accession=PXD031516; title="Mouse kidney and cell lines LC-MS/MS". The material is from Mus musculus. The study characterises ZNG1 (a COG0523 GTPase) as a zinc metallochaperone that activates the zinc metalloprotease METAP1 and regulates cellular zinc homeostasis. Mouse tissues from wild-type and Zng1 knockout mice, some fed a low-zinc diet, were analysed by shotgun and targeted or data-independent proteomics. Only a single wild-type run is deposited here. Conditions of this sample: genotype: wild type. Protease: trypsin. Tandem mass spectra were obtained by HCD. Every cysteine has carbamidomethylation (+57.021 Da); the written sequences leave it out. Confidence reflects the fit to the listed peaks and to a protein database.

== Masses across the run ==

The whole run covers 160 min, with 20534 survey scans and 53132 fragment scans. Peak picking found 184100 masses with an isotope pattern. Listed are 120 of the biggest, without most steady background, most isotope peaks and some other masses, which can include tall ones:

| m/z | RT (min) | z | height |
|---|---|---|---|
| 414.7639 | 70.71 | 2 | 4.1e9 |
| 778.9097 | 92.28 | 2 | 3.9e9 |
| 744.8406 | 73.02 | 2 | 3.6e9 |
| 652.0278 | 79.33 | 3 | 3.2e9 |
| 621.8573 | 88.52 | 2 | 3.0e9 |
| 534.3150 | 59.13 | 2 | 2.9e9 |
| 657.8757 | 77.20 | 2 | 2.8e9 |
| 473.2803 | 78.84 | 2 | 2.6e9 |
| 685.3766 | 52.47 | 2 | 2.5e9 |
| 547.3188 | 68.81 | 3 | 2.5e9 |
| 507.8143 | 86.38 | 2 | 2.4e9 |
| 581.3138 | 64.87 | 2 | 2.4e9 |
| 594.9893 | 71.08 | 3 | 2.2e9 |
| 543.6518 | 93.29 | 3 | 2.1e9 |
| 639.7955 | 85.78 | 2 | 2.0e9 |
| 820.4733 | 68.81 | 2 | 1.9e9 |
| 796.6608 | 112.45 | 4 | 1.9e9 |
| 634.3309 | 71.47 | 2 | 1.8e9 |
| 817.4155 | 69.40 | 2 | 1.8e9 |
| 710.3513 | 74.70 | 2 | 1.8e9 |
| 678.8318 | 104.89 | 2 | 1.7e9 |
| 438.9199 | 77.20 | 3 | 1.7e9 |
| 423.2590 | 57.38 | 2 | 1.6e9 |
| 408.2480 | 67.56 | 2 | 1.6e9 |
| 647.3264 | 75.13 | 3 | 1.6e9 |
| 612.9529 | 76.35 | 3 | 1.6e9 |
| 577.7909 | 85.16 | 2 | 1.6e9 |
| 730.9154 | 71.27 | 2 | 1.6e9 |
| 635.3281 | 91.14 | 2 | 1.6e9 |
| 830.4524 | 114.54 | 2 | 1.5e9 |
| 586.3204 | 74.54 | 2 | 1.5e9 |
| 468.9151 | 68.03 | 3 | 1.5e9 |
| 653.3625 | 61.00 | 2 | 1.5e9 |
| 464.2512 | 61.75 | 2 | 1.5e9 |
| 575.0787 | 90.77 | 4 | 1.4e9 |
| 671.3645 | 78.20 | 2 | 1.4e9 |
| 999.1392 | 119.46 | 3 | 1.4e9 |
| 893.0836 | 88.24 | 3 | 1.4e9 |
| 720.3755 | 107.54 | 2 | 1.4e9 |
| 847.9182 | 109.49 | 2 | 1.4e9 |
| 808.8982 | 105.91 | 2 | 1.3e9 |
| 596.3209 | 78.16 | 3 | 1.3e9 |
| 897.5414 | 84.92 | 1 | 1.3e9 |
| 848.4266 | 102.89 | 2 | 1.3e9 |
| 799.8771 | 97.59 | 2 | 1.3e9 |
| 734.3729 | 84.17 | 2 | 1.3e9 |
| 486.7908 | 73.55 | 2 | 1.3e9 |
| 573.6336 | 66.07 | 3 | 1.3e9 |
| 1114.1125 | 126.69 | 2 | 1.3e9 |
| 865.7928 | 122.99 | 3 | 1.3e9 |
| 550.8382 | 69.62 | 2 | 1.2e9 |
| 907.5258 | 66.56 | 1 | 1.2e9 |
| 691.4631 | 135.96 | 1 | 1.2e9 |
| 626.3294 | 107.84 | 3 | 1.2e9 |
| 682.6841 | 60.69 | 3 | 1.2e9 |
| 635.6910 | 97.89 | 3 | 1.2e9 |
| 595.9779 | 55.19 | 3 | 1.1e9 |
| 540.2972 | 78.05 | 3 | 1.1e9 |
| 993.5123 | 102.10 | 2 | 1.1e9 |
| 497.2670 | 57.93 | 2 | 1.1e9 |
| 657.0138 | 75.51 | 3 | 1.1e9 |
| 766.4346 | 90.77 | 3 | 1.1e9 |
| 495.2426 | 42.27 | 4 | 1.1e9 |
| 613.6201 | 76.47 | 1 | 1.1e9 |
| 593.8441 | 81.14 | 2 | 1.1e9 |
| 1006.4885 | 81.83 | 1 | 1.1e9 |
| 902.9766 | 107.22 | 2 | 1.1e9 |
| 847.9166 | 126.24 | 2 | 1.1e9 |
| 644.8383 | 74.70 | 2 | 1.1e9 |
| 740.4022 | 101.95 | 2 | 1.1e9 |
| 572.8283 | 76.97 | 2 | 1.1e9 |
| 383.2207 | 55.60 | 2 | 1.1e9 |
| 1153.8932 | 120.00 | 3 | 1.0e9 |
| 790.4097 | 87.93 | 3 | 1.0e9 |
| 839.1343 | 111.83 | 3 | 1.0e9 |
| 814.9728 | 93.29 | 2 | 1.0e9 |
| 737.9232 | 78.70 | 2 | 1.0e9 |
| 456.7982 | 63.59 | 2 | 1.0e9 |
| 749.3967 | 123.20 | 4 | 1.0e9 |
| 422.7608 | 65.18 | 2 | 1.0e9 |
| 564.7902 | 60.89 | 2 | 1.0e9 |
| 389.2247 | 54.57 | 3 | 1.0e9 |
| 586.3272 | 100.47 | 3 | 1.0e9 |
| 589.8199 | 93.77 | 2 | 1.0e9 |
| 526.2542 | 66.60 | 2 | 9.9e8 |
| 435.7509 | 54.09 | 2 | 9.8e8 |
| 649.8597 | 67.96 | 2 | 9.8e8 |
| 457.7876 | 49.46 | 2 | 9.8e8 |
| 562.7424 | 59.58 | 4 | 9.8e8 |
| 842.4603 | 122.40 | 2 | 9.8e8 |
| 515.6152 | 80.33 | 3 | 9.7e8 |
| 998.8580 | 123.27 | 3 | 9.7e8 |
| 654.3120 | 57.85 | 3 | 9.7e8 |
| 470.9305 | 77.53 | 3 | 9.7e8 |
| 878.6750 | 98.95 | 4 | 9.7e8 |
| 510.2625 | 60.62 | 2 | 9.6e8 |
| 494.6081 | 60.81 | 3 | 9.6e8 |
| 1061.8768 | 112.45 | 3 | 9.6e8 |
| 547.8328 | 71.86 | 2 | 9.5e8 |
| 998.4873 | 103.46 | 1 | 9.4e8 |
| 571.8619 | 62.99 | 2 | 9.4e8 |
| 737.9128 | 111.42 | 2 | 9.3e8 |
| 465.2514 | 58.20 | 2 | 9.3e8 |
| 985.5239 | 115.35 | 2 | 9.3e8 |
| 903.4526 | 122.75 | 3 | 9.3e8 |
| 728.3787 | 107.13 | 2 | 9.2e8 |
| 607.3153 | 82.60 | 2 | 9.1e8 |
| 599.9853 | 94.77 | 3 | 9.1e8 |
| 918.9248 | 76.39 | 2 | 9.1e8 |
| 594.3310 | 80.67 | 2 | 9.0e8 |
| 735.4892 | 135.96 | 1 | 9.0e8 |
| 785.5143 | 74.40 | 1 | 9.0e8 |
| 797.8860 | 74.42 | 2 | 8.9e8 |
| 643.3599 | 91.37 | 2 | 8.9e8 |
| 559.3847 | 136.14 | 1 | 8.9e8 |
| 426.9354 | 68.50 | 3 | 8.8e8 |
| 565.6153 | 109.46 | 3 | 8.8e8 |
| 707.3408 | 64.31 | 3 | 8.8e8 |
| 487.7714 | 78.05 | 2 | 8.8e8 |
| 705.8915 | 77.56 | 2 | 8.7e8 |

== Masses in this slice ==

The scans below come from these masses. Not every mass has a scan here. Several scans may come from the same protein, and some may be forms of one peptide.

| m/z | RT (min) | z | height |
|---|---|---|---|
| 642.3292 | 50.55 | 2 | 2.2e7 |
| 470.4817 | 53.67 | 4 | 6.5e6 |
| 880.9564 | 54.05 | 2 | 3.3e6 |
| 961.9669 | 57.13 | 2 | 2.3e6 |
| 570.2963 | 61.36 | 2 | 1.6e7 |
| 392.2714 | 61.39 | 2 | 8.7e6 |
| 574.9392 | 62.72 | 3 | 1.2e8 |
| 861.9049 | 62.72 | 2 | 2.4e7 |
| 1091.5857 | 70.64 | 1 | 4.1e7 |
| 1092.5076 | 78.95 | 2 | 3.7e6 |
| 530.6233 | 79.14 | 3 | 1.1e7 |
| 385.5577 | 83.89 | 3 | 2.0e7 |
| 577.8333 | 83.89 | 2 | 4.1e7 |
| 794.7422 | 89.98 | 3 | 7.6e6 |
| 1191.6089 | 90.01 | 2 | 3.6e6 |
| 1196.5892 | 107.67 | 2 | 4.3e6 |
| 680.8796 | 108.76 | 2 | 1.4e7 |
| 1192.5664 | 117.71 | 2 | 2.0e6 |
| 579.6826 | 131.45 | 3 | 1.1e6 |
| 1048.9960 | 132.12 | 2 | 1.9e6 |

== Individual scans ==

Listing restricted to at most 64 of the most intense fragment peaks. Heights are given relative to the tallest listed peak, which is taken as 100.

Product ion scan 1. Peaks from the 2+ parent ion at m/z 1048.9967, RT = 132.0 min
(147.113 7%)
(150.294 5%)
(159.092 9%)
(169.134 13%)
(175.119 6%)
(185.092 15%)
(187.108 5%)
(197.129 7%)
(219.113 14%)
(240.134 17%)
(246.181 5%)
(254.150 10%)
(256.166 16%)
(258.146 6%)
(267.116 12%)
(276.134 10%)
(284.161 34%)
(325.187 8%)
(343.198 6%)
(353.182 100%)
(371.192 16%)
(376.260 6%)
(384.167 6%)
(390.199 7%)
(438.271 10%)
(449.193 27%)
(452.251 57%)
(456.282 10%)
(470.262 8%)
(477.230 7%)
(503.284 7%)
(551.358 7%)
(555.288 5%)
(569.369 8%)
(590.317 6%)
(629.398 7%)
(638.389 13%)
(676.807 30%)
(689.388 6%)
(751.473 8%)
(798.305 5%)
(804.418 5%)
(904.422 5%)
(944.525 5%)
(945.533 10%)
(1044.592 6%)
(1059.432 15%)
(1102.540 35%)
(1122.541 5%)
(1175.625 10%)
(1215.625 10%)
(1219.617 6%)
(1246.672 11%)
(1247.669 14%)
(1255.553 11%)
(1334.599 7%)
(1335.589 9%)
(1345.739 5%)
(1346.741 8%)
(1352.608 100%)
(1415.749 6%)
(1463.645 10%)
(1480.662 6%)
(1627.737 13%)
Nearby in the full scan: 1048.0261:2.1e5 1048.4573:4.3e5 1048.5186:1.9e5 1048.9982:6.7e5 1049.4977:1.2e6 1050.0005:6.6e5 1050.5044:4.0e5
Explained peaks:
| m/z | ion |
|---|---|
| 175.12 | y(1) +R |
| 449.19 | y(3) +NC |
| 1059.43 | y(9) |
| 1255.55 | y(11) +PV |
| 1352.61 | y(12) +P |
| 676.81 | y(12)^2+ |
| 1480.66 | y(13) +Q |
| 1627.74 | y(14) +F |
| 185.09 | b(2) +(+42.01)-AA |
| 284.16 | b(3) +V |
| 371.19 | b(4) +S |
| 470.26 | b(5) +V |
| 1334.60 | y(12)-H2O |
| 1335.59 | y(12)-NH3 |
| 1463.65 | y(13)-NH3 |
| 353.18 | b(4)-H2O |
| 452.25 | b(5)-H2O |
| 256.17 | a(3) |
| 343.20 | a(4) |
| 169.13 | internal-PV-CO |
| 187.11 | internal-VS |
| 197.13 | internal-PV |
| 240.13 | internal-AVS-H2O |
| 254.15 | internal-PVG |
| 258.15 | internal-AVS |
| 276.13 | internal-FQ |
Proposed peptides: {"(+42.01)-AAVSVFQPPVGGFSFDNCR": 0.99}

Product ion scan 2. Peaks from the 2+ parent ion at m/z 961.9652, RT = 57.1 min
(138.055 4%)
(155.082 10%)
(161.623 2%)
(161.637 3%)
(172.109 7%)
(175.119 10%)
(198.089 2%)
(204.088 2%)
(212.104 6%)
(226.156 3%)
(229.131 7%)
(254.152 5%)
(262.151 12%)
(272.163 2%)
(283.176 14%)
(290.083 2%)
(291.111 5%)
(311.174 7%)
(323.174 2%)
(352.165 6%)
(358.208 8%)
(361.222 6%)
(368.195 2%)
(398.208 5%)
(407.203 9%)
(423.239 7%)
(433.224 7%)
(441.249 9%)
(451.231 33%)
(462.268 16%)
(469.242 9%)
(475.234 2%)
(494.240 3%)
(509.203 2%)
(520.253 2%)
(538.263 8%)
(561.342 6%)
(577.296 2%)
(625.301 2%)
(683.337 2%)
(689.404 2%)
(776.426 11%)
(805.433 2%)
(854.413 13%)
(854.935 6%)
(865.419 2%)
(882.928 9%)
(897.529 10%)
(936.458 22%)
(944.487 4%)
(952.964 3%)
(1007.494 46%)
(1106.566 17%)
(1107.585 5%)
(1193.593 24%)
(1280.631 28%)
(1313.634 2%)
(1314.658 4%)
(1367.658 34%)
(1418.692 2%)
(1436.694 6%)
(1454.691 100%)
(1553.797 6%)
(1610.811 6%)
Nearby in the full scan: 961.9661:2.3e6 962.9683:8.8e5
Explained peaks:
| m/z | ion |
|---|---|
| 175.12 | y(1) +R |
| 262.15 | y(2) +S |
| 361.22 | y(3) +V |
| 462.27 | y(4) +T |
| 561.34 | y(5) +V |
| 689.40 | y(6) +Q |
| 776.43 | y(7) +S |
| 936.46 | y(8) +C |
| 1007.49 | y(9) +A |
| 1106.57 | y(10) +V |
| 1193.59 | y(11) +S |
| 1280.63 | y(12) +S |
| 1367.66 | y(13) +S |
| 1454.69 | y(14) +S |
| 854.41 | y(17)^2+ +PGV |
| 882.93 | y(18)^2+ +G |
| 469.24 | b(6) |
| 1436.69 | y(14)-H2O |
| 198.09 | b(3)-H2O |
| 352.17 | b(5)-H2O |
| 451.23 | b(6)-H2O |
| 538.26 | b(7)-H2O |
| 625.30 | b(8)-H2O |
| 441.25 | a(6) |
| 952.96 | precursor-H2O^2+ |
| 155.08 | internal-GP |
| 212.10 | internal-GPG |
| 254.15 | internal-PGV |
| 311.17 | internal-GPGV |
Proposed peptides: {"GTGPGVSSSSVACSQVTVSR": 0.99}

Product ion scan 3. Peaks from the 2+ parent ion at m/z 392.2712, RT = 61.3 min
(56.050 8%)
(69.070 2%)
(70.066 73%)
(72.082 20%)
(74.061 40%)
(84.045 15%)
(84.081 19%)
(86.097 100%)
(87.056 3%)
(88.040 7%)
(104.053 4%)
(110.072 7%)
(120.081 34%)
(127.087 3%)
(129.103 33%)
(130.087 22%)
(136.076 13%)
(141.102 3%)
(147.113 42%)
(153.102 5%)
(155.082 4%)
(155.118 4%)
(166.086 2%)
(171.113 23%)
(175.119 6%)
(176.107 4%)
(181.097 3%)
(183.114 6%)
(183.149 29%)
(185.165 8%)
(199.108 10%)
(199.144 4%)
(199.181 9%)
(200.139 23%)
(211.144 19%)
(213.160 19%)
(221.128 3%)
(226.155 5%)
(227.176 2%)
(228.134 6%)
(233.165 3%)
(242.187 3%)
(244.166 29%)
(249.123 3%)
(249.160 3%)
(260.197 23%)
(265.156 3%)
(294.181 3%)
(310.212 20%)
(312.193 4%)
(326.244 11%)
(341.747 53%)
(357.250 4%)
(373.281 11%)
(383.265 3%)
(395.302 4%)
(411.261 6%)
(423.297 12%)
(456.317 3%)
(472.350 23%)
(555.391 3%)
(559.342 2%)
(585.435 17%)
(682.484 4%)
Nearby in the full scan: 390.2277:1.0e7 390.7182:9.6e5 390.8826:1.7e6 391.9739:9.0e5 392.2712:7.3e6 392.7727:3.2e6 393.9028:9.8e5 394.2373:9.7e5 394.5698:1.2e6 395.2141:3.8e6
Explained peaks:
| m/z | ion |
|---|---|
| 147.11 | y(1) +K |
| 260.20 | y(2) +I |
| 373.28 | y(3) +I |
| 472.35 | y(4) +V |
| 585.44 | y(5) +I |
| 682.48 | y(6) +P |
| 341.75 | y(6)^2+ |
| 199.11 | b(2) +TP |
| 312.19 | b(3) +I |
| 411.26 | b(4) +V |
| 129.10 | y(1)-H2O |
| 130.09 | y(1)-NH3 |
| 242.19 | y(2)-H2O |
| 181.10 | b(2)-H2O |
| 294.18 | b(3)-H2O |
| 74.06 | a(1) |
| 171.11 | a(2) |
| 383.27 | precursor-H2O^2+ |
| 183.15 | internal-PI-CO |
| 185.17 | internal-IV-CO |
| 199.18 | internal-II-CO |
| 211.14 | internal-PI |
| 213.16 | internal-IV |
| 227.18 | internal-II |
| 310.21 | internal-PIV |
| 326.24 | internal-IVI |
| 423.30 | internal-PIVI |
| 70.07 | P immonium |
| 72.08 | V immonium |
| 84.08 | K-NH3 immonium |
| 86.10 | L/I immonium |
Proposed peptides: {"TPIVIIK": 0.99}

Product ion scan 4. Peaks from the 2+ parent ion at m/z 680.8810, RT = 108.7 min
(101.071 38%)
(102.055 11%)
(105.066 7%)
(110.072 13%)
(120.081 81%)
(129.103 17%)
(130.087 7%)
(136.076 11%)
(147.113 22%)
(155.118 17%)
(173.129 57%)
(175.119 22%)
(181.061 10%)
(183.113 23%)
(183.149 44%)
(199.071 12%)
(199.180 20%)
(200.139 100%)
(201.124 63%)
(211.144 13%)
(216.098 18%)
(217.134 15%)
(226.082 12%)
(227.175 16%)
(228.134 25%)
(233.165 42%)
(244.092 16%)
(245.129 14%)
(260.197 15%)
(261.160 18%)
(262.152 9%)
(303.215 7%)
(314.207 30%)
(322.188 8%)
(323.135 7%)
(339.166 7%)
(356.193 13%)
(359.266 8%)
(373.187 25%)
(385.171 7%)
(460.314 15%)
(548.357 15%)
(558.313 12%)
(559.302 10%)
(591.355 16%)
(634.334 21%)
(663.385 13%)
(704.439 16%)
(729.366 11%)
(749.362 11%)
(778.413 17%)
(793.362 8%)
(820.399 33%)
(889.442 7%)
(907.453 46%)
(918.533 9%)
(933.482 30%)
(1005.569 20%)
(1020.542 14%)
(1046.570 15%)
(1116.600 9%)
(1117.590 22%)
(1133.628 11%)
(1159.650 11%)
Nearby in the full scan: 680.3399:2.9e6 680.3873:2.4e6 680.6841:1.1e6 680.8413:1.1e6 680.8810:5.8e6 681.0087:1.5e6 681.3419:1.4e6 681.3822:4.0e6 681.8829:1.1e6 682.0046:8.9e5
Explained peaks:
| m/z | ion |
|---|---|
| 147.11 | y(1) +K |
| 260.20 | y(2) +I |
| 359.27 | y(3) +V |
| 460.31 | y(4) +T |
| 591.36 | y(5) +M |
| 704.44 | y(6) +L |
| 918.53 | y(8) +DV |
| 1005.57 | y(9) +S |
| 1133.63 | y(10) +Q |
| 228.13 | b(2) +NL |
| 356.19 | b(3) +Q |
| 129.10 | y(1)-H2O |
| 130.09 | y(1)-NH3 |
| 1116.60 | y(10)-NH3 |
| 558.31 | y(10)-H2O^2+ |
| 339.17 | b(3)-NH3 |
| 200.14 | a(2) |
| 314.21 | internal-TVI |
| 101.07 | Q immonium |
Proposed peptides: {"NLQSDVLMTVIK": 0.99}
Further peaks fit a co-eluting peptide: ENPIEDDLIFR/2 at m/z 680.84, with y(1) 175.12, b(2) 244.09, y(2) 322.19, y(4) 548.36, y(5) 663.39, y(6) 778.41, y(7) 907.45, y(8) 1020.54, y(9) 1117.59

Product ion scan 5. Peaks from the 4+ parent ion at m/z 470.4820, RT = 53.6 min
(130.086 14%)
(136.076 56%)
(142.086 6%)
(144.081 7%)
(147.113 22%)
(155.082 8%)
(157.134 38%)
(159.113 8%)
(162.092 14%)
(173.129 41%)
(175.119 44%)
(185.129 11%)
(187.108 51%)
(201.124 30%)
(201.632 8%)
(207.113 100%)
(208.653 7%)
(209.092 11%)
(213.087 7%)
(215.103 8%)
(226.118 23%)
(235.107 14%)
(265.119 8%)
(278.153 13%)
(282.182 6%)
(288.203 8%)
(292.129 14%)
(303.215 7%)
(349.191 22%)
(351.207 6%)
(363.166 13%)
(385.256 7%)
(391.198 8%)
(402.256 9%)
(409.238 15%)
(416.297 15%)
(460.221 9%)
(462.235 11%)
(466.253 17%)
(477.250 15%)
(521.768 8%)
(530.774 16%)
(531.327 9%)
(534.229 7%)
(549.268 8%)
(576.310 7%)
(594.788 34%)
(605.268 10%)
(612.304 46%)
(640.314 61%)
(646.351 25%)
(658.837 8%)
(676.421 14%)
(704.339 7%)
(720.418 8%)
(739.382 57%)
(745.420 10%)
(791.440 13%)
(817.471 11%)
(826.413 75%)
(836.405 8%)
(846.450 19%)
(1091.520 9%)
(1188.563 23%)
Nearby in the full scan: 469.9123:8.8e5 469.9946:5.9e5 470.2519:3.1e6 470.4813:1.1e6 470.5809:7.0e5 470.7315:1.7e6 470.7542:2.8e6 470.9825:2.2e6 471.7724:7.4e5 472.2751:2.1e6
Explained peaks:
| m/z | ion |
|---|---|
| 175.12 | y(1) +R |
| 303.22 | y(2) +K |
| 416.30 | y(3) +L |
| 208.65 | y(3)^2+ |
| 531.33 | y(4) +D |
| 646.35 | y(5) +D |
| 745.42 | y(6) +V |
| 1091.52 | y(9) +GCE |
| 1188.56 | y(10) +P |
| 594.79 | y(10)^2+ |
| 658.84 | y(11)^2+ +K |
| 235.11 | b(2) +SF |
| 207.11 | a(2) |
Proposed peptides: {"SFDVNKPGCEVDDLKR": 0.99}

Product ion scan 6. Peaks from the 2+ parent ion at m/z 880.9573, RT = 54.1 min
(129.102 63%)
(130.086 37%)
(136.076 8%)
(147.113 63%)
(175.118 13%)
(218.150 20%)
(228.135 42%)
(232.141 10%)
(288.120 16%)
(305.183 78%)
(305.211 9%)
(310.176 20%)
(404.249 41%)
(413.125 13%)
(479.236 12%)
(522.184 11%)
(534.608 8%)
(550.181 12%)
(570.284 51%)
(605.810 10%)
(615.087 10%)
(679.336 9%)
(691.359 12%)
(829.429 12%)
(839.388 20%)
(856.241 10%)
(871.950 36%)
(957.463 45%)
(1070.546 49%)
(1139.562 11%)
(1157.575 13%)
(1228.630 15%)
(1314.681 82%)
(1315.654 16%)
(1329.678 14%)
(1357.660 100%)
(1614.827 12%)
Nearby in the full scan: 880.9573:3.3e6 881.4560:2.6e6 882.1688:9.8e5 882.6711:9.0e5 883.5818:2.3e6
Explained peaks:
| m/z | ion |
|---|---|
| 147.11 | y(1) +K |
| 218.15 | y(2) +A |
| 305.18 | y(3) +S |
| 404.25 | y(4) +V |
| 691.36 | y(7) +SAE |
| 957.46 | b(8) |
| 479.24 | b(8)^2+ |
| 1070.55 | b(9) +I |
| 1157.58 | b(10) +S |
| 1228.63 | b(11) +A |
| 1357.66 | b(12) +E |
| 679.34 | b(12)^2+ |
| 129.10 | y(1)-H2O |
| 130.09 | y(1)-NH3 |
| 1139.56 | b(10)-H2O |
| 570.28 | b(10)-H2O^2+ |
| 605.81 | b(11)-H2O^2+ |
| 871.95 | precursor-H2O^2+ |
| 288.12 | internal-SAE |
Proposed peptides: {"RLAETQEEISAEVSAK": 0.99}

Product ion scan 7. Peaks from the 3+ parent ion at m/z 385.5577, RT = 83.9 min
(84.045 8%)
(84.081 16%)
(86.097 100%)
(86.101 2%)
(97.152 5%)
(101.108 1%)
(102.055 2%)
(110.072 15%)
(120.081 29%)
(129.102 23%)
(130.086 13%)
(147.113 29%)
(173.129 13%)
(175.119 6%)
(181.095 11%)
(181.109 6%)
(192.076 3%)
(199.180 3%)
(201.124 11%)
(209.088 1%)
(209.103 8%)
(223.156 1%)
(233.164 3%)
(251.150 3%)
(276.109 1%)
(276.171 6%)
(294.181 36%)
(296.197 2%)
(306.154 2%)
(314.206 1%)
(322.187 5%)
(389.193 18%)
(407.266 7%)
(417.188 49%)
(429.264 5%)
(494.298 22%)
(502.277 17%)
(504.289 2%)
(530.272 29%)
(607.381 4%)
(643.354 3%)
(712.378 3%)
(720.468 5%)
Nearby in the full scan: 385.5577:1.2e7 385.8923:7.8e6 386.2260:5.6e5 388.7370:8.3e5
Explained peaks:
| m/z | ion |
|---|---|
| 147.11 | y(1) +K |
| 294.18 | y(2) +F |
| 407.27 | y(3) +L |
| 494.30 | y(4) +S |
| 607.38 | y(5) +L |
| 720.47 | y(6) +L |
| 429.26 | y(7)^2+ +H |
| 129.10 | y(1)-H2O |
| 130.09 | y(1)-NH3 |
| 276.17 | y(2)-H2O |
| 417.19 | b(4)-H2O |
| 530.27 | b(5)-H2O |
| 643.35 | b(6)-H2O |
| 102.06 | a(1) |
| 173.13 | internal-LS-CO |
| 181.11 | internal-AH-CO |
| 201.12 | internal-LS |
| 209.10 | internal-AH |
| 223.16 | internal-HL-CO |
| 251.15 | internal-HL |
| 296.20 | internal-LLS-H2O |
| 306.15 | internal-PAH |
| 314.21 | internal-LLS |
| 322.19 | internal-AHL |
| 84.05 | E-H2O immonium |
| 84.08 | K-NH3 immonium |
| 86.10 | L/I immonium |
| 101.11 | K immonium |
| 110.07 | H immonium |
| 120.08 | F immonium |
Proposed peptides: {"EPAHLLSLFK": 0.99}

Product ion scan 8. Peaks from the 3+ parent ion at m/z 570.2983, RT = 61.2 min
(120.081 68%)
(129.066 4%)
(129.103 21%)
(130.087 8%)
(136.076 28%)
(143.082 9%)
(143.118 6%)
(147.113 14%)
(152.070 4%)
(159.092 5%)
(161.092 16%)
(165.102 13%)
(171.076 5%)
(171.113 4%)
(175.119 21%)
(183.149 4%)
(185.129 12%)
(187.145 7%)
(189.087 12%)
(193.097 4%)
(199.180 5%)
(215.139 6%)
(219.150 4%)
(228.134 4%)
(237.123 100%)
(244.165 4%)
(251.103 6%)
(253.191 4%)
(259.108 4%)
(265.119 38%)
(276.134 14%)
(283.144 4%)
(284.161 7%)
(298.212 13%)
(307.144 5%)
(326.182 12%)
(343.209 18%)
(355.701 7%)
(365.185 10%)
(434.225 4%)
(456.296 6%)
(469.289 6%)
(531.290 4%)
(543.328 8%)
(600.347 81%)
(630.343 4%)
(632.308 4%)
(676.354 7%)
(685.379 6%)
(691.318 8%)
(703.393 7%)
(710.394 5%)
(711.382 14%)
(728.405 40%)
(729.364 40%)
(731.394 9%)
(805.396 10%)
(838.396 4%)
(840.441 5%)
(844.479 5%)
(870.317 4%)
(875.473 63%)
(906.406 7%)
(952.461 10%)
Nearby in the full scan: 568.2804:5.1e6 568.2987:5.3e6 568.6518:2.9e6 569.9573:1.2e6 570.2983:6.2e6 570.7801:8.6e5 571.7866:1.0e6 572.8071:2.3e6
Explained peaks:
| m/z | ion |
|---|---|
| 175.12 | y(1) +R |
| 531.29 | y(4) +ENI |
| 691.32 | y(5) +C |
| 906.41 | y(7) +SQ |
| 469.29 | b(4) |
| 703.39 | b(6) +FS |
| 120.08 | b(2)-NH3^2+ |
| 685.38 | b(6)-H2O |
Proposed peptides: {"RVNVFSVSQCENIR as its M+1 isotope": 0.45}

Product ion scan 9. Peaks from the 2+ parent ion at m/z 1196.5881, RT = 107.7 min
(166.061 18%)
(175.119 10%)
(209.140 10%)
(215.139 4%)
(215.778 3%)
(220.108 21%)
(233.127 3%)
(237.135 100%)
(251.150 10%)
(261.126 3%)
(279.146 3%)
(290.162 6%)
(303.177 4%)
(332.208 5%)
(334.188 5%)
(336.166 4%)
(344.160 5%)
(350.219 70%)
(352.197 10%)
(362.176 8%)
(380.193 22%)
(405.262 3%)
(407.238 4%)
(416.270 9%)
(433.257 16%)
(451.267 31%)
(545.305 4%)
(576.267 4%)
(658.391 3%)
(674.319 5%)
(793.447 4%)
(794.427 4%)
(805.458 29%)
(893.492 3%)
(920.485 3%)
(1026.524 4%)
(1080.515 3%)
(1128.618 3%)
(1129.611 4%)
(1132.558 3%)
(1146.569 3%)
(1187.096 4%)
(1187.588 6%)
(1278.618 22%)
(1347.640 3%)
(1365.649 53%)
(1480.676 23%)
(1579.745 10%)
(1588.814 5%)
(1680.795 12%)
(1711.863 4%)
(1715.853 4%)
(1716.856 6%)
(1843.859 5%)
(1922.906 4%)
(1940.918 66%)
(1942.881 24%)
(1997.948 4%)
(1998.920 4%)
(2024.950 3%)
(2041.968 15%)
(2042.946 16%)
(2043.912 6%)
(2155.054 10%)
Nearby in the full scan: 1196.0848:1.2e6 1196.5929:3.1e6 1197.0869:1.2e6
Explained peaks:
| m/z | ion |
|---|---|
| 175.12 | y(1) +R |
| 303.18 | y(2) +Q |
| 545.31 | y(4) +EL |
| 658.39 | y(5) +L |
| 805.46 | y(6) +F |
| 920.49 | y(7) +D |
| 1080.52 | y(8) +C |
| 1278.62 | y(10) +PT |
| 1365.65 | y(11) +S |
| 1480.68 | y(12) +D |
| 1579.75 | y(13) +V |
| 1680.80 | y(14) +T |
| 1843.86 | y(15) +Y |
| 1940.92 | y(16) +P |
| 2041.97 | y(17) +T |
| 2155.05 | y(18) +L |
| 237.14 | b(2) +VH |
| 350.22 | b(3) +L |
| 451.27 | b(4) +T |
| 1026.52 | b(9) |
| 1347.64 | y(11)-H2O |
| 674.32 | y(11)-H2O^2+ |
| 1922.91 | y(16)-H2O |
| 332.21 | b(3)-H2O |
| 433.26 | b(4)-H2O |
| 794.43 | b(7)-H2O |
| 893.49 | b(8)-H2O |
| 209.14 | a(2) |
| 215.14 | internal-LT |
| 233.13 | internal-PY-CO |
| 251.15 | internal-HL |
| 261.13 | internal-PY |
| 334.19 | internal-HLT-H2O |
| 352.20 | internal-HLT |
| 576.27 | internal-PYTVD |
Proposed peptides: {"VHLTPYTVDSPTCDFLELQR as its M+1 isotope": 0.99}

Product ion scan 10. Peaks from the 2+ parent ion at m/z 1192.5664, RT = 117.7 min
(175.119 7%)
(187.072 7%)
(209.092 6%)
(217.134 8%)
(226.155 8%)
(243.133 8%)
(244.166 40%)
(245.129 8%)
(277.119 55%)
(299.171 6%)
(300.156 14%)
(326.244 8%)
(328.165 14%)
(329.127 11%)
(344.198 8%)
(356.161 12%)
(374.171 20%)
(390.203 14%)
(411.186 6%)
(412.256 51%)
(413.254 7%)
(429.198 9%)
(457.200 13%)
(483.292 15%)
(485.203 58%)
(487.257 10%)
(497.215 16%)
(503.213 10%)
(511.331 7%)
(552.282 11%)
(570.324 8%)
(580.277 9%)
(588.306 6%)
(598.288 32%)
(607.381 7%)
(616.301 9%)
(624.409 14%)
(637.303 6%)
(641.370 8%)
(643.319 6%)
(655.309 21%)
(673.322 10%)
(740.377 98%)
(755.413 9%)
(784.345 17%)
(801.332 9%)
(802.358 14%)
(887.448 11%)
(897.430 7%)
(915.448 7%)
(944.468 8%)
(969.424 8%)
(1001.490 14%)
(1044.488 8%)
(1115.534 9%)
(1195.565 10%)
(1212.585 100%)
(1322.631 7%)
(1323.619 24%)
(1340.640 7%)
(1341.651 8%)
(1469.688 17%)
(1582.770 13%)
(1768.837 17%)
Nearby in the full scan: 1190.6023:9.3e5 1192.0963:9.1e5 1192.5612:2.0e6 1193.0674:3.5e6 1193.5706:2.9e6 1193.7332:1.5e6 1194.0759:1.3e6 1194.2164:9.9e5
Explained peaks:
| m/z | ion |
|---|---|
| 244.17 | y(2) +PK |
| 412.26 | y(4) +PA |
| 483.29 | y(5) +A |
| 643.32 | y(6) +C |
| 740.38 | y(7) +P |
| 887.45 | y(8) +F |
| 944.47 | y(9) +G |
| 1001.49 | y(10) +G |
| 1115.53 | y(11) +N |
| 1212.59 | y(12) +P |
| 1340.64 | y(13) +Q |
| 1469.69 | y(14) +E |
| 1582.77 | y(15) +L |
| 1768.84 | y(17) +GE |
| 374.17 | b(3) +EPF |
| 503.21 | b(4) +E |
| 616.30 | b(5) +L |
| 673.32 | b(6) +G |
| 802.36 | b(7) +E |
| 915.45 | b(8) +L |
| 1044.49 | b(9) +E |
| 226.16 | y(2)-H2O |
| 1195.57 | y(12)-NH3 |
| 1323.62 | y(13)-NH3 |
| 209.09 | b(2)-H2O |
| 356.16 | b(3)-H2O |
| 485.20 | b(4)-H2O |
| 598.29 | b(5)-H2O |
| 655.31 | b(6)-H2O |
| 784.35 | b(7)-H2O |
| 897.43 | b(8)-H2O |
| 588.31 | a(5) |
| 187.07 | internal-GE |
| 217.13 | internal-PF-CO |
| 243.13 | internal-EL |
| 245.13 | internal-PF |
| 277.12 | internal-FE |
| 300.16 | internal-ELG |
| 329.13 | internal-PCA |
| 390.20 | internal-FEL |
| 429.20 | internal-ELGE |
| 487.26 | internal-PFEL |
| 497.22 | internal-PCAPA |
| 1341.65 | y(13) 13C |
Proposed peptides: {"EPFELGELEQPNGGFPCAPAPK": 0.99}

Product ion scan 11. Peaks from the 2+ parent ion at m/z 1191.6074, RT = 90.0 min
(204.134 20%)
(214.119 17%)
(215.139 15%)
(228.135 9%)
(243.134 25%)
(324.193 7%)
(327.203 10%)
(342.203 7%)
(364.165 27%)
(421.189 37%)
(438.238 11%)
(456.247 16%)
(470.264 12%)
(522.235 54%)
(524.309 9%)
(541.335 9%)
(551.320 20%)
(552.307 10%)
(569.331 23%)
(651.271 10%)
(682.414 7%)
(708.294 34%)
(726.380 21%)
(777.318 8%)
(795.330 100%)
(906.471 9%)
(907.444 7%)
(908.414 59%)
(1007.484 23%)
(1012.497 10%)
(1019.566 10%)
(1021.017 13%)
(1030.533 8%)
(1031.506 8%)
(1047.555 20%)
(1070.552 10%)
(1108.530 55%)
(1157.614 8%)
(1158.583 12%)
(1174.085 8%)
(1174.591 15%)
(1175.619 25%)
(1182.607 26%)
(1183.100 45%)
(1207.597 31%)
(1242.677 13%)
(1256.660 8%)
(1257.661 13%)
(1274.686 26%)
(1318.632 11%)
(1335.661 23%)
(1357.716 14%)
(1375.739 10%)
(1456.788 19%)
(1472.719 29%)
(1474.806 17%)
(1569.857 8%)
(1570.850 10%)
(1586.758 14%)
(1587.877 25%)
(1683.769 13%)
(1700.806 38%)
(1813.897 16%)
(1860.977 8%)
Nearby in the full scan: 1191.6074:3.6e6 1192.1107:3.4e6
Explained peaks:
| m/z | ion |
|---|---|
| 204.13 | y(2) +GK |
| 364.17 | y(3) +C |
| 421.19 | y(4) +G |
| 522.24 | y(5) +T |
| 651.27 | y(6) +E |
| 708.29 | y(7) +G |
| 795.33 | y(8) +S |
| 908.41 | y(9) +I |
| 1007.48 | y(10) +V |
| 1108.53 | y(11) +T |
| 1207.60 | y(12) +V |
| 1335.66 | y(13) +Q |
| 1472.72 | y(14) +H |
| 1586.76 | y(15) +N |
| 1700.81 | y(16) +N |
| 1813.90 | y(17) +I |
| 907.44 | y(17)^2+ |
| 1021.02 | y(19)^2+ +NL |
| 1070.55 | y(20)^2+ +V |
| 243.13 | b(2) +EL |
| 342.20 | b(3) +V |
| 456.25 | b(4) +N |
| 569.33 | b(5) +L |
| 682.41 | b(6) +I |
| 1047.56 | b(9) +NNH |
| 1175.62 | b(10) +Q |
| 1274.69 | b(11) +V |
| 1375.74 | b(12) +T |
| 1474.81 | b(13) +V |
| 1587.88 | b(14) +I |
| 1860.98 | b(17) +SGE |
| 777.32 | y(8)-H2O |
| 1318.63 | y(13)-NH3 |
| 1683.77 | y(16)-NH3 |
| 1012.50 | y(19)-NH3^2+ |
| 324.19 | b(3)-H2O |
| 438.24 | b(4)-H2O |
| 551.32 | b(5)-H2O |
| 552.31 | b(5)-NH3 |
| 1030.53 | b(9)-NH3 |
| 1157.61 | b(10)-H2O |
| 1158.58 | b(10)-NH3 |
| 1256.66 | b(11)-H2O |
| 1257.66 | b(11)-NH3 |
| 1357.72 | b(12)-H2O |
| 1456.79 | b(13)-H2O |
| 1569.86 | b(14)-H2O |
| 1570.85 | b(14)-NH3 |
| 215.14 | a(2) |
| 541.34 | a(5) |
| 1019.57 | a(9) |
| 1182.61 | precursor-H2O^2+ |
| 1183.10 | precursor-NH3^2+ |
| 214.12 | internal-VN |
| 228.14 | internal-NL |
| 327.20 | internal-LVN |
Proposed peptides: {"ELVNLINNHQVTVISGETGCGK": 0.99}

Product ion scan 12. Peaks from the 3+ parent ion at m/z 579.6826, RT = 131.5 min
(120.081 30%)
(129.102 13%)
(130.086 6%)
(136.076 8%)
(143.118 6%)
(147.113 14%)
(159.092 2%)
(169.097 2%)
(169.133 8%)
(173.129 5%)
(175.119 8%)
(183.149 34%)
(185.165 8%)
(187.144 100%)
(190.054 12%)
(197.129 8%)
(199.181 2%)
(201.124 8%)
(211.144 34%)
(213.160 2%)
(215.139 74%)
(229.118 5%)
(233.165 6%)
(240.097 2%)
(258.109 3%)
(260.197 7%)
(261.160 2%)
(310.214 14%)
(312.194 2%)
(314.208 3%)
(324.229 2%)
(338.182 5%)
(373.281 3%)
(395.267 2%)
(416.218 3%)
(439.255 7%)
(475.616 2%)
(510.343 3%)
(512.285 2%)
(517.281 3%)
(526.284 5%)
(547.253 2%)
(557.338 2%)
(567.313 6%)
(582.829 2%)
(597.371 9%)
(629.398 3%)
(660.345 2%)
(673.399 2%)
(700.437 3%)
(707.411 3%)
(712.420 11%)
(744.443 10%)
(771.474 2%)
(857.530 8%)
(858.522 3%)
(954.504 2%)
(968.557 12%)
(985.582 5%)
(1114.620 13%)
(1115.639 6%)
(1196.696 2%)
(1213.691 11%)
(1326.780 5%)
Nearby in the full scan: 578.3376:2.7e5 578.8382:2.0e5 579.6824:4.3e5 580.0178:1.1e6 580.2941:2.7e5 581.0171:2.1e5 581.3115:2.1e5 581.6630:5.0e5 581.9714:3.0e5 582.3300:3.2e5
Explained peaks:
| m/z | ion |
|---|---|
| 147.11 | y(1) +K |
| 260.20 | y(2) +L |
| 373.28 | y(3) +L |
| 187.14 | y(3)^2+ |
| 510.34 | y(4) +H |
| 597.37 | y(5) +S |
| 744.44 | y(6) +F |
| 857.53 | y(7) +L |
| 985.58 | y(8) +Q |
| 1114.62 | y(9) +E |
| 1213.69 | y(10) +V |
| 1326.78 | y(11) +L |
| 712.42 | y(12)^2+ +P |
| 215.14 | b(2) +TL |
| 314.21 | b(3) +V |
| 129.10 | y(1)-H2O |
| 130.09 | y(1)-NH3 |
| 968.56 | y(8)-NH3 |
| 197.13 | b(2)-H2O |
| 183.15 | internal-PL-CO |
| 185.17 | internal-LV-CO |
| 201.12 | internal-VE-CO |
| 211.14 | internal-PL |
| 213.16 | internal-LV |
| 229.12 | internal-VE |
| 233.17 | internal-LF-CO |
| 240.10 | internal-EQ-H2O |
| 258.11 | internal-EQ |
| 261.16 | internal-LF |
| 310.21 | internal-LVP |
| 338.18 | internal-SHL |
| 439.26 | internal-PLVE |
| 567.31 | internal-PLVEQ |
| 120.08 | F immonium |
Proposed peptides: {"TLVPLVEQLFSHLLK": 0.99}

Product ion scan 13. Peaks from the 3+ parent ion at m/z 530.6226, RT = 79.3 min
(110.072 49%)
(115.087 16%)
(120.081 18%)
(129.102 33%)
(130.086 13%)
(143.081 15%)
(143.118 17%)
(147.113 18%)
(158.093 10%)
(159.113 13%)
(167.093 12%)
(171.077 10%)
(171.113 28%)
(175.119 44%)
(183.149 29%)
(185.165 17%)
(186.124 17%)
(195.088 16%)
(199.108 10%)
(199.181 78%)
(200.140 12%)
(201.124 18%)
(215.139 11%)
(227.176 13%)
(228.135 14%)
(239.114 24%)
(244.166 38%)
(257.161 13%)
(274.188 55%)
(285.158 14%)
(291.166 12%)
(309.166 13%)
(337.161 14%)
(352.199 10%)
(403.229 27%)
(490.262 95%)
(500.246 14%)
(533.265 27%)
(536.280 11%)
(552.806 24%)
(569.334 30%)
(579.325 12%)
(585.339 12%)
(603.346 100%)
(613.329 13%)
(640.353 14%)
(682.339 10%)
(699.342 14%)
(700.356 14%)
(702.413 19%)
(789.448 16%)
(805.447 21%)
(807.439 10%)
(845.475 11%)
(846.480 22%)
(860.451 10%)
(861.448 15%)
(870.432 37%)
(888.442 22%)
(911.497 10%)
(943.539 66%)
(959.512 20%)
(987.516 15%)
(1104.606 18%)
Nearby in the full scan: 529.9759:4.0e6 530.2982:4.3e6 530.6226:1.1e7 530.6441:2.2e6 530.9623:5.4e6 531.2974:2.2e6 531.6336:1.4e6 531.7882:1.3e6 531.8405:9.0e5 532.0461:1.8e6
Explained peaks:
| m/z | ion |
|---|---|
| 175.12 | y(1) +R |
| 274.19 | y(2) +V |
| 403.23 | y(3) +E |
| 490.26 | y(4) +S |
| 603.35 | y(5) +L |
| 702.41 | y(6) +V |
| 789.45 | y(7) +S |
| 500.25 | b(4) |
| 613.33 | b(5) +L |
| 700.36 | b(6) +S |
| 888.44 | b(8) +TS |
| 987.52 | b(9) +V |
| 158.09 | y(1)-NH3 |
| 257.16 | y(2)-NH3 |
| 585.34 | y(5)-H2O |
| 959.51 | y(9)-H2O |
| 870.43 | b(8)-H2O |
| 201.12 | a(2) |
| 860.45 | a(8) |
Proposed peptides: {"LDRDLSTSVLSEVR": 0.99}

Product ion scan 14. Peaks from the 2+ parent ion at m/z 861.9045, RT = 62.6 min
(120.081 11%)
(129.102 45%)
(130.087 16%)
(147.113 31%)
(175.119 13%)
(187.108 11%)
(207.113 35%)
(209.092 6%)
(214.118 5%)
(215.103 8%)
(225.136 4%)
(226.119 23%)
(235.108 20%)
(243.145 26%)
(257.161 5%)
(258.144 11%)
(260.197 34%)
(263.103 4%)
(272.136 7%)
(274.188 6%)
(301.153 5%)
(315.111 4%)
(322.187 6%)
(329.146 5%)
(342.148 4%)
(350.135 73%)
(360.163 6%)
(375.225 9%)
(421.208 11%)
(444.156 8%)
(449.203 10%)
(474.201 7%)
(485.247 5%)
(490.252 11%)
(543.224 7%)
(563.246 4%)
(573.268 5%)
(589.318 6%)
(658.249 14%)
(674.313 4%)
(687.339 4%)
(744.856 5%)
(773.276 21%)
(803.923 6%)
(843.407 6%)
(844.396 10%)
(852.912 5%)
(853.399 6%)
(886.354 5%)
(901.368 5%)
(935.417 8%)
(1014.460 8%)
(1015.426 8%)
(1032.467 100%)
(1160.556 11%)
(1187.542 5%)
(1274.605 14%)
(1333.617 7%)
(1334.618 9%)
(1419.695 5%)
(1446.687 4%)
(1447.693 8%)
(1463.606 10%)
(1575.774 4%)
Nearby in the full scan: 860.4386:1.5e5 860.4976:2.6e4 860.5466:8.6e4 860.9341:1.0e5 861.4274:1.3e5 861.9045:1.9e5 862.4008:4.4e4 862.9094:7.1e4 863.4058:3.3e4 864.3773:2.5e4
Relative to scan 5, this peptide measures about 156.10 Da lighter. Shared peaks include that scan's b(2). Moved by the same mass: scan 5's y(2) to 147.11 (y(1) here), y(3) to 260.20 (y(2) here), y(4) to 375.23 (y(3) here), y(5) to 490.25 (y(4) here), y(6) to 589.32 (y(5) here).
Explained peaks:
| m/z | ion |
|---|---|
| 147.11 | y(1) +K |
| 260.20 | y(2) +L |
| 375.23 | y(3) +D |
| 490.25 | y(4) +D |
| 589.32 | y(5) +V |
| 935.42 | y(8) +GCE |
| 1032.47 | y(9) +P |
| 1160.56 | y(10) +K |
| 1274.61 | y(11) +N |
| 687.34 | y(12)^2+ +V |
| 744.86 | y(13)^2+ +D |
| 235.11 | b(2) +SF |
| 350.14 | b(3) +D |
| 449.20 | b(4) +V |
| 563.25 | b(5) +N |
| 1463.61 | b(13) |
| 129.10 | y(1)-H2O |
| 130.09 | y(1)-NH3 |
| 1014.46 | y(9)-H2O |
| 674.31 | b(6)-NH3 |
| 207.11 | a(2) |
| 421.21 | a(4) |
| 187.11 | internal-DV-CO |
| 214.12 | internal-VN |
| 215.10 | internal-DV |
| 243.15 | internal-NK |
| 263.10 | internal-FD |
| 315.11 | internal-PGC |
| 329.15 | internal-DVN |
| 444.16 | internal-PGCE |
| 543.22 | internal-PGCEV |
| 658.25 | internal-PGCEVD |
| 120.08 | F immonium |
Proposed peptides: {"SFDVNKPGCEVDDLK": 0.99}

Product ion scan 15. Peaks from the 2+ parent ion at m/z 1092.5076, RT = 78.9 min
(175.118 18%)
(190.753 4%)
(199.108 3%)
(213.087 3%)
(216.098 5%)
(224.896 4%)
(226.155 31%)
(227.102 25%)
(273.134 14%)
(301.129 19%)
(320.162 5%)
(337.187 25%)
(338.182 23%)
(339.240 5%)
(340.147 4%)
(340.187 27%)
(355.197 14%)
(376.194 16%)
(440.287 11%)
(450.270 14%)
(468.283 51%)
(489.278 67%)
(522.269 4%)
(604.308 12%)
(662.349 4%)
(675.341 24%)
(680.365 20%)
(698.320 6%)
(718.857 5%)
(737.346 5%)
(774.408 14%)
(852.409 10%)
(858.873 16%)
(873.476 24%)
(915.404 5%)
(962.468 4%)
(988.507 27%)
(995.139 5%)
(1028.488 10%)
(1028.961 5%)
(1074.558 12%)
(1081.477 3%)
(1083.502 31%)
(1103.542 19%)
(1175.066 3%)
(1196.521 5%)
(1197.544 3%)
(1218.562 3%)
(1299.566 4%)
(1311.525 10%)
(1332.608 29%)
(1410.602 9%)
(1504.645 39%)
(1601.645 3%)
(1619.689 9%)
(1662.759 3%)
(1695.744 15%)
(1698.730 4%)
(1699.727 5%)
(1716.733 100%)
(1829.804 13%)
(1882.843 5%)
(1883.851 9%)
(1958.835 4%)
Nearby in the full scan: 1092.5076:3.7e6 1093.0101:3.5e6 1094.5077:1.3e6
Explained peaks:
| m/z | ion |
|---|---|
| 175.12 | y(1) +R |
| 376.19 | y(3) +SN |
| 489.28 | y(4) +I |
| 604.31 | y(5) +D |
| 675.34 | y(6) +A |
| 774.41 | y(7) +V |
| 873.48 | y(8) +V |
| 988.51 | y(9) +D |
| 1103.54 | y(10) +D |
| 1218.56 | y(11) +D |
| 1332.61 | y(12) +N |
| 1504.65 | y(14) +GD |
| 1619.69 | y(15) +D |
| 1716.73 | y(16) +P |
| 858.87 | y(16)^2+ |
| 1829.80 | y(17) +L |
| 915.40 | y(17)^2+ |
| 1958.84 | y(18) +E |
| 226.16 | b(2) +KP |
| 355.20 | b(3) +E |
| 468.28 | b(4) +L |
| 680.37 | b(6) +PD |
| 852.41 | b(8) +GD |
| 1081.48 | b(10) +ND |
| 1196.52 | b(11) +D |
| 1311.53 | b(12) +D |
| 1410.60 | b(13) +V |
| 1695.74 | b(16) +VAD |
| 1601.65 | y(15)-H2O |
| 1698.73 | y(16)-H2O |
| 1699.73 | y(16)-NH3 |
| 337.19 | b(3)-H2O |
| 450.27 | b(4)-H2O |
| 662.35 | b(6)-H2O |
| 440.29 | a(4) |
| 1083.50 | precursor-H2O^2+ |
| 199.11 | internal-PE-CO |
| 213.09 | internal-PD |
| 227.10 | internal-PE |
| 340.19 | internal-PEL |
Proposed peptides: {"KPELPDGDNDDDVVADISNR": 0.98}

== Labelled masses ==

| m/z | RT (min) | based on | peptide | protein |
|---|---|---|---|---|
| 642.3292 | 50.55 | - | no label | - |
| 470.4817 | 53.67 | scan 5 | SFDVNKPGCEVDDLKR | a variant or close relative of Eif2s3x |
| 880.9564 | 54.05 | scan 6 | RLAETQEEISAEVSAK | Luc7l |
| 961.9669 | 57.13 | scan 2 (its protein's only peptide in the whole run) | GTGPGVSSSSVACSQVTVSR | Nopchap1 (rests on one peptide) |
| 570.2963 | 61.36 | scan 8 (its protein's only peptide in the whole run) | RVNVFSVSQCENIR as its M+1 isotope (only a guess) | Orc3, if the peptide is right (rests on one peptide) |
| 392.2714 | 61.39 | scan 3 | TPIVIIK | Scin |
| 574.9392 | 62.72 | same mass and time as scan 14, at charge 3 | SFDVNKPGCEVDDLK | Eif2s3x (or a close relative) |
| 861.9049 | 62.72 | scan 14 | SFDVNKPGCEVDDLK | Eif2s3x (or a close relative) |
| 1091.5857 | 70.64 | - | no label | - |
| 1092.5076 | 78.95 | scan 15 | KPELPDGDNDDDVVADISNR | Scin |
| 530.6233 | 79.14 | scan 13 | LDRDLSTSVLSEVR | Irgm1 |
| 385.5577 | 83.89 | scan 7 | EPAHLLSLFK | Scin |
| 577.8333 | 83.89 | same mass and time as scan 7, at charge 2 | EPAHLLSLFK | Scin |
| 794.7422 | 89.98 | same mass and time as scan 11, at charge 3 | ELVNLINNHQVTVISGETGCGK | Dhx36 |
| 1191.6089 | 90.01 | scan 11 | ELVNLINNHQVTVISGETGCGK | Dhx36 |
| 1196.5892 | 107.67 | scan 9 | VHLTPYTVDSPTCDFLELQR as its M+1 isotope | Ccar2 |
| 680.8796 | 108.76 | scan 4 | NLQSDVLMTVIK | Dhx36 |
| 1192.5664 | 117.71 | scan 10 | EPFELGELEQPNGGFPCAPAPK | Sh3gl1 |
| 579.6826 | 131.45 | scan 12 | TLVPLVEQLFSHLLK | Htt |
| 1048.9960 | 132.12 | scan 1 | (+42.01)-AAVSVFQPPVGGFSFDNCR | Psmb7 |

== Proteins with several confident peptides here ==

- Scans 3, 7 and 15: 3 peptides of Scinderin (Scin, Q60604). These scans cover residues 227-246, 478-487 and 689-695 of its 715 residues.
- Scans 4 and 11: 2 peptides of ATP-dependent DNA/RNA helicase DHX36 (Dhx36, Q8VHK9). These scans cover residues 208-229 and 333-344 of its 1001 residues.
- Scans 5 and 14: 2 peptides of Eukaryotic translation initiation factor 2 subunit 3, X-linked (Eif2s3x, Q9Z0N1) or of its close relatives.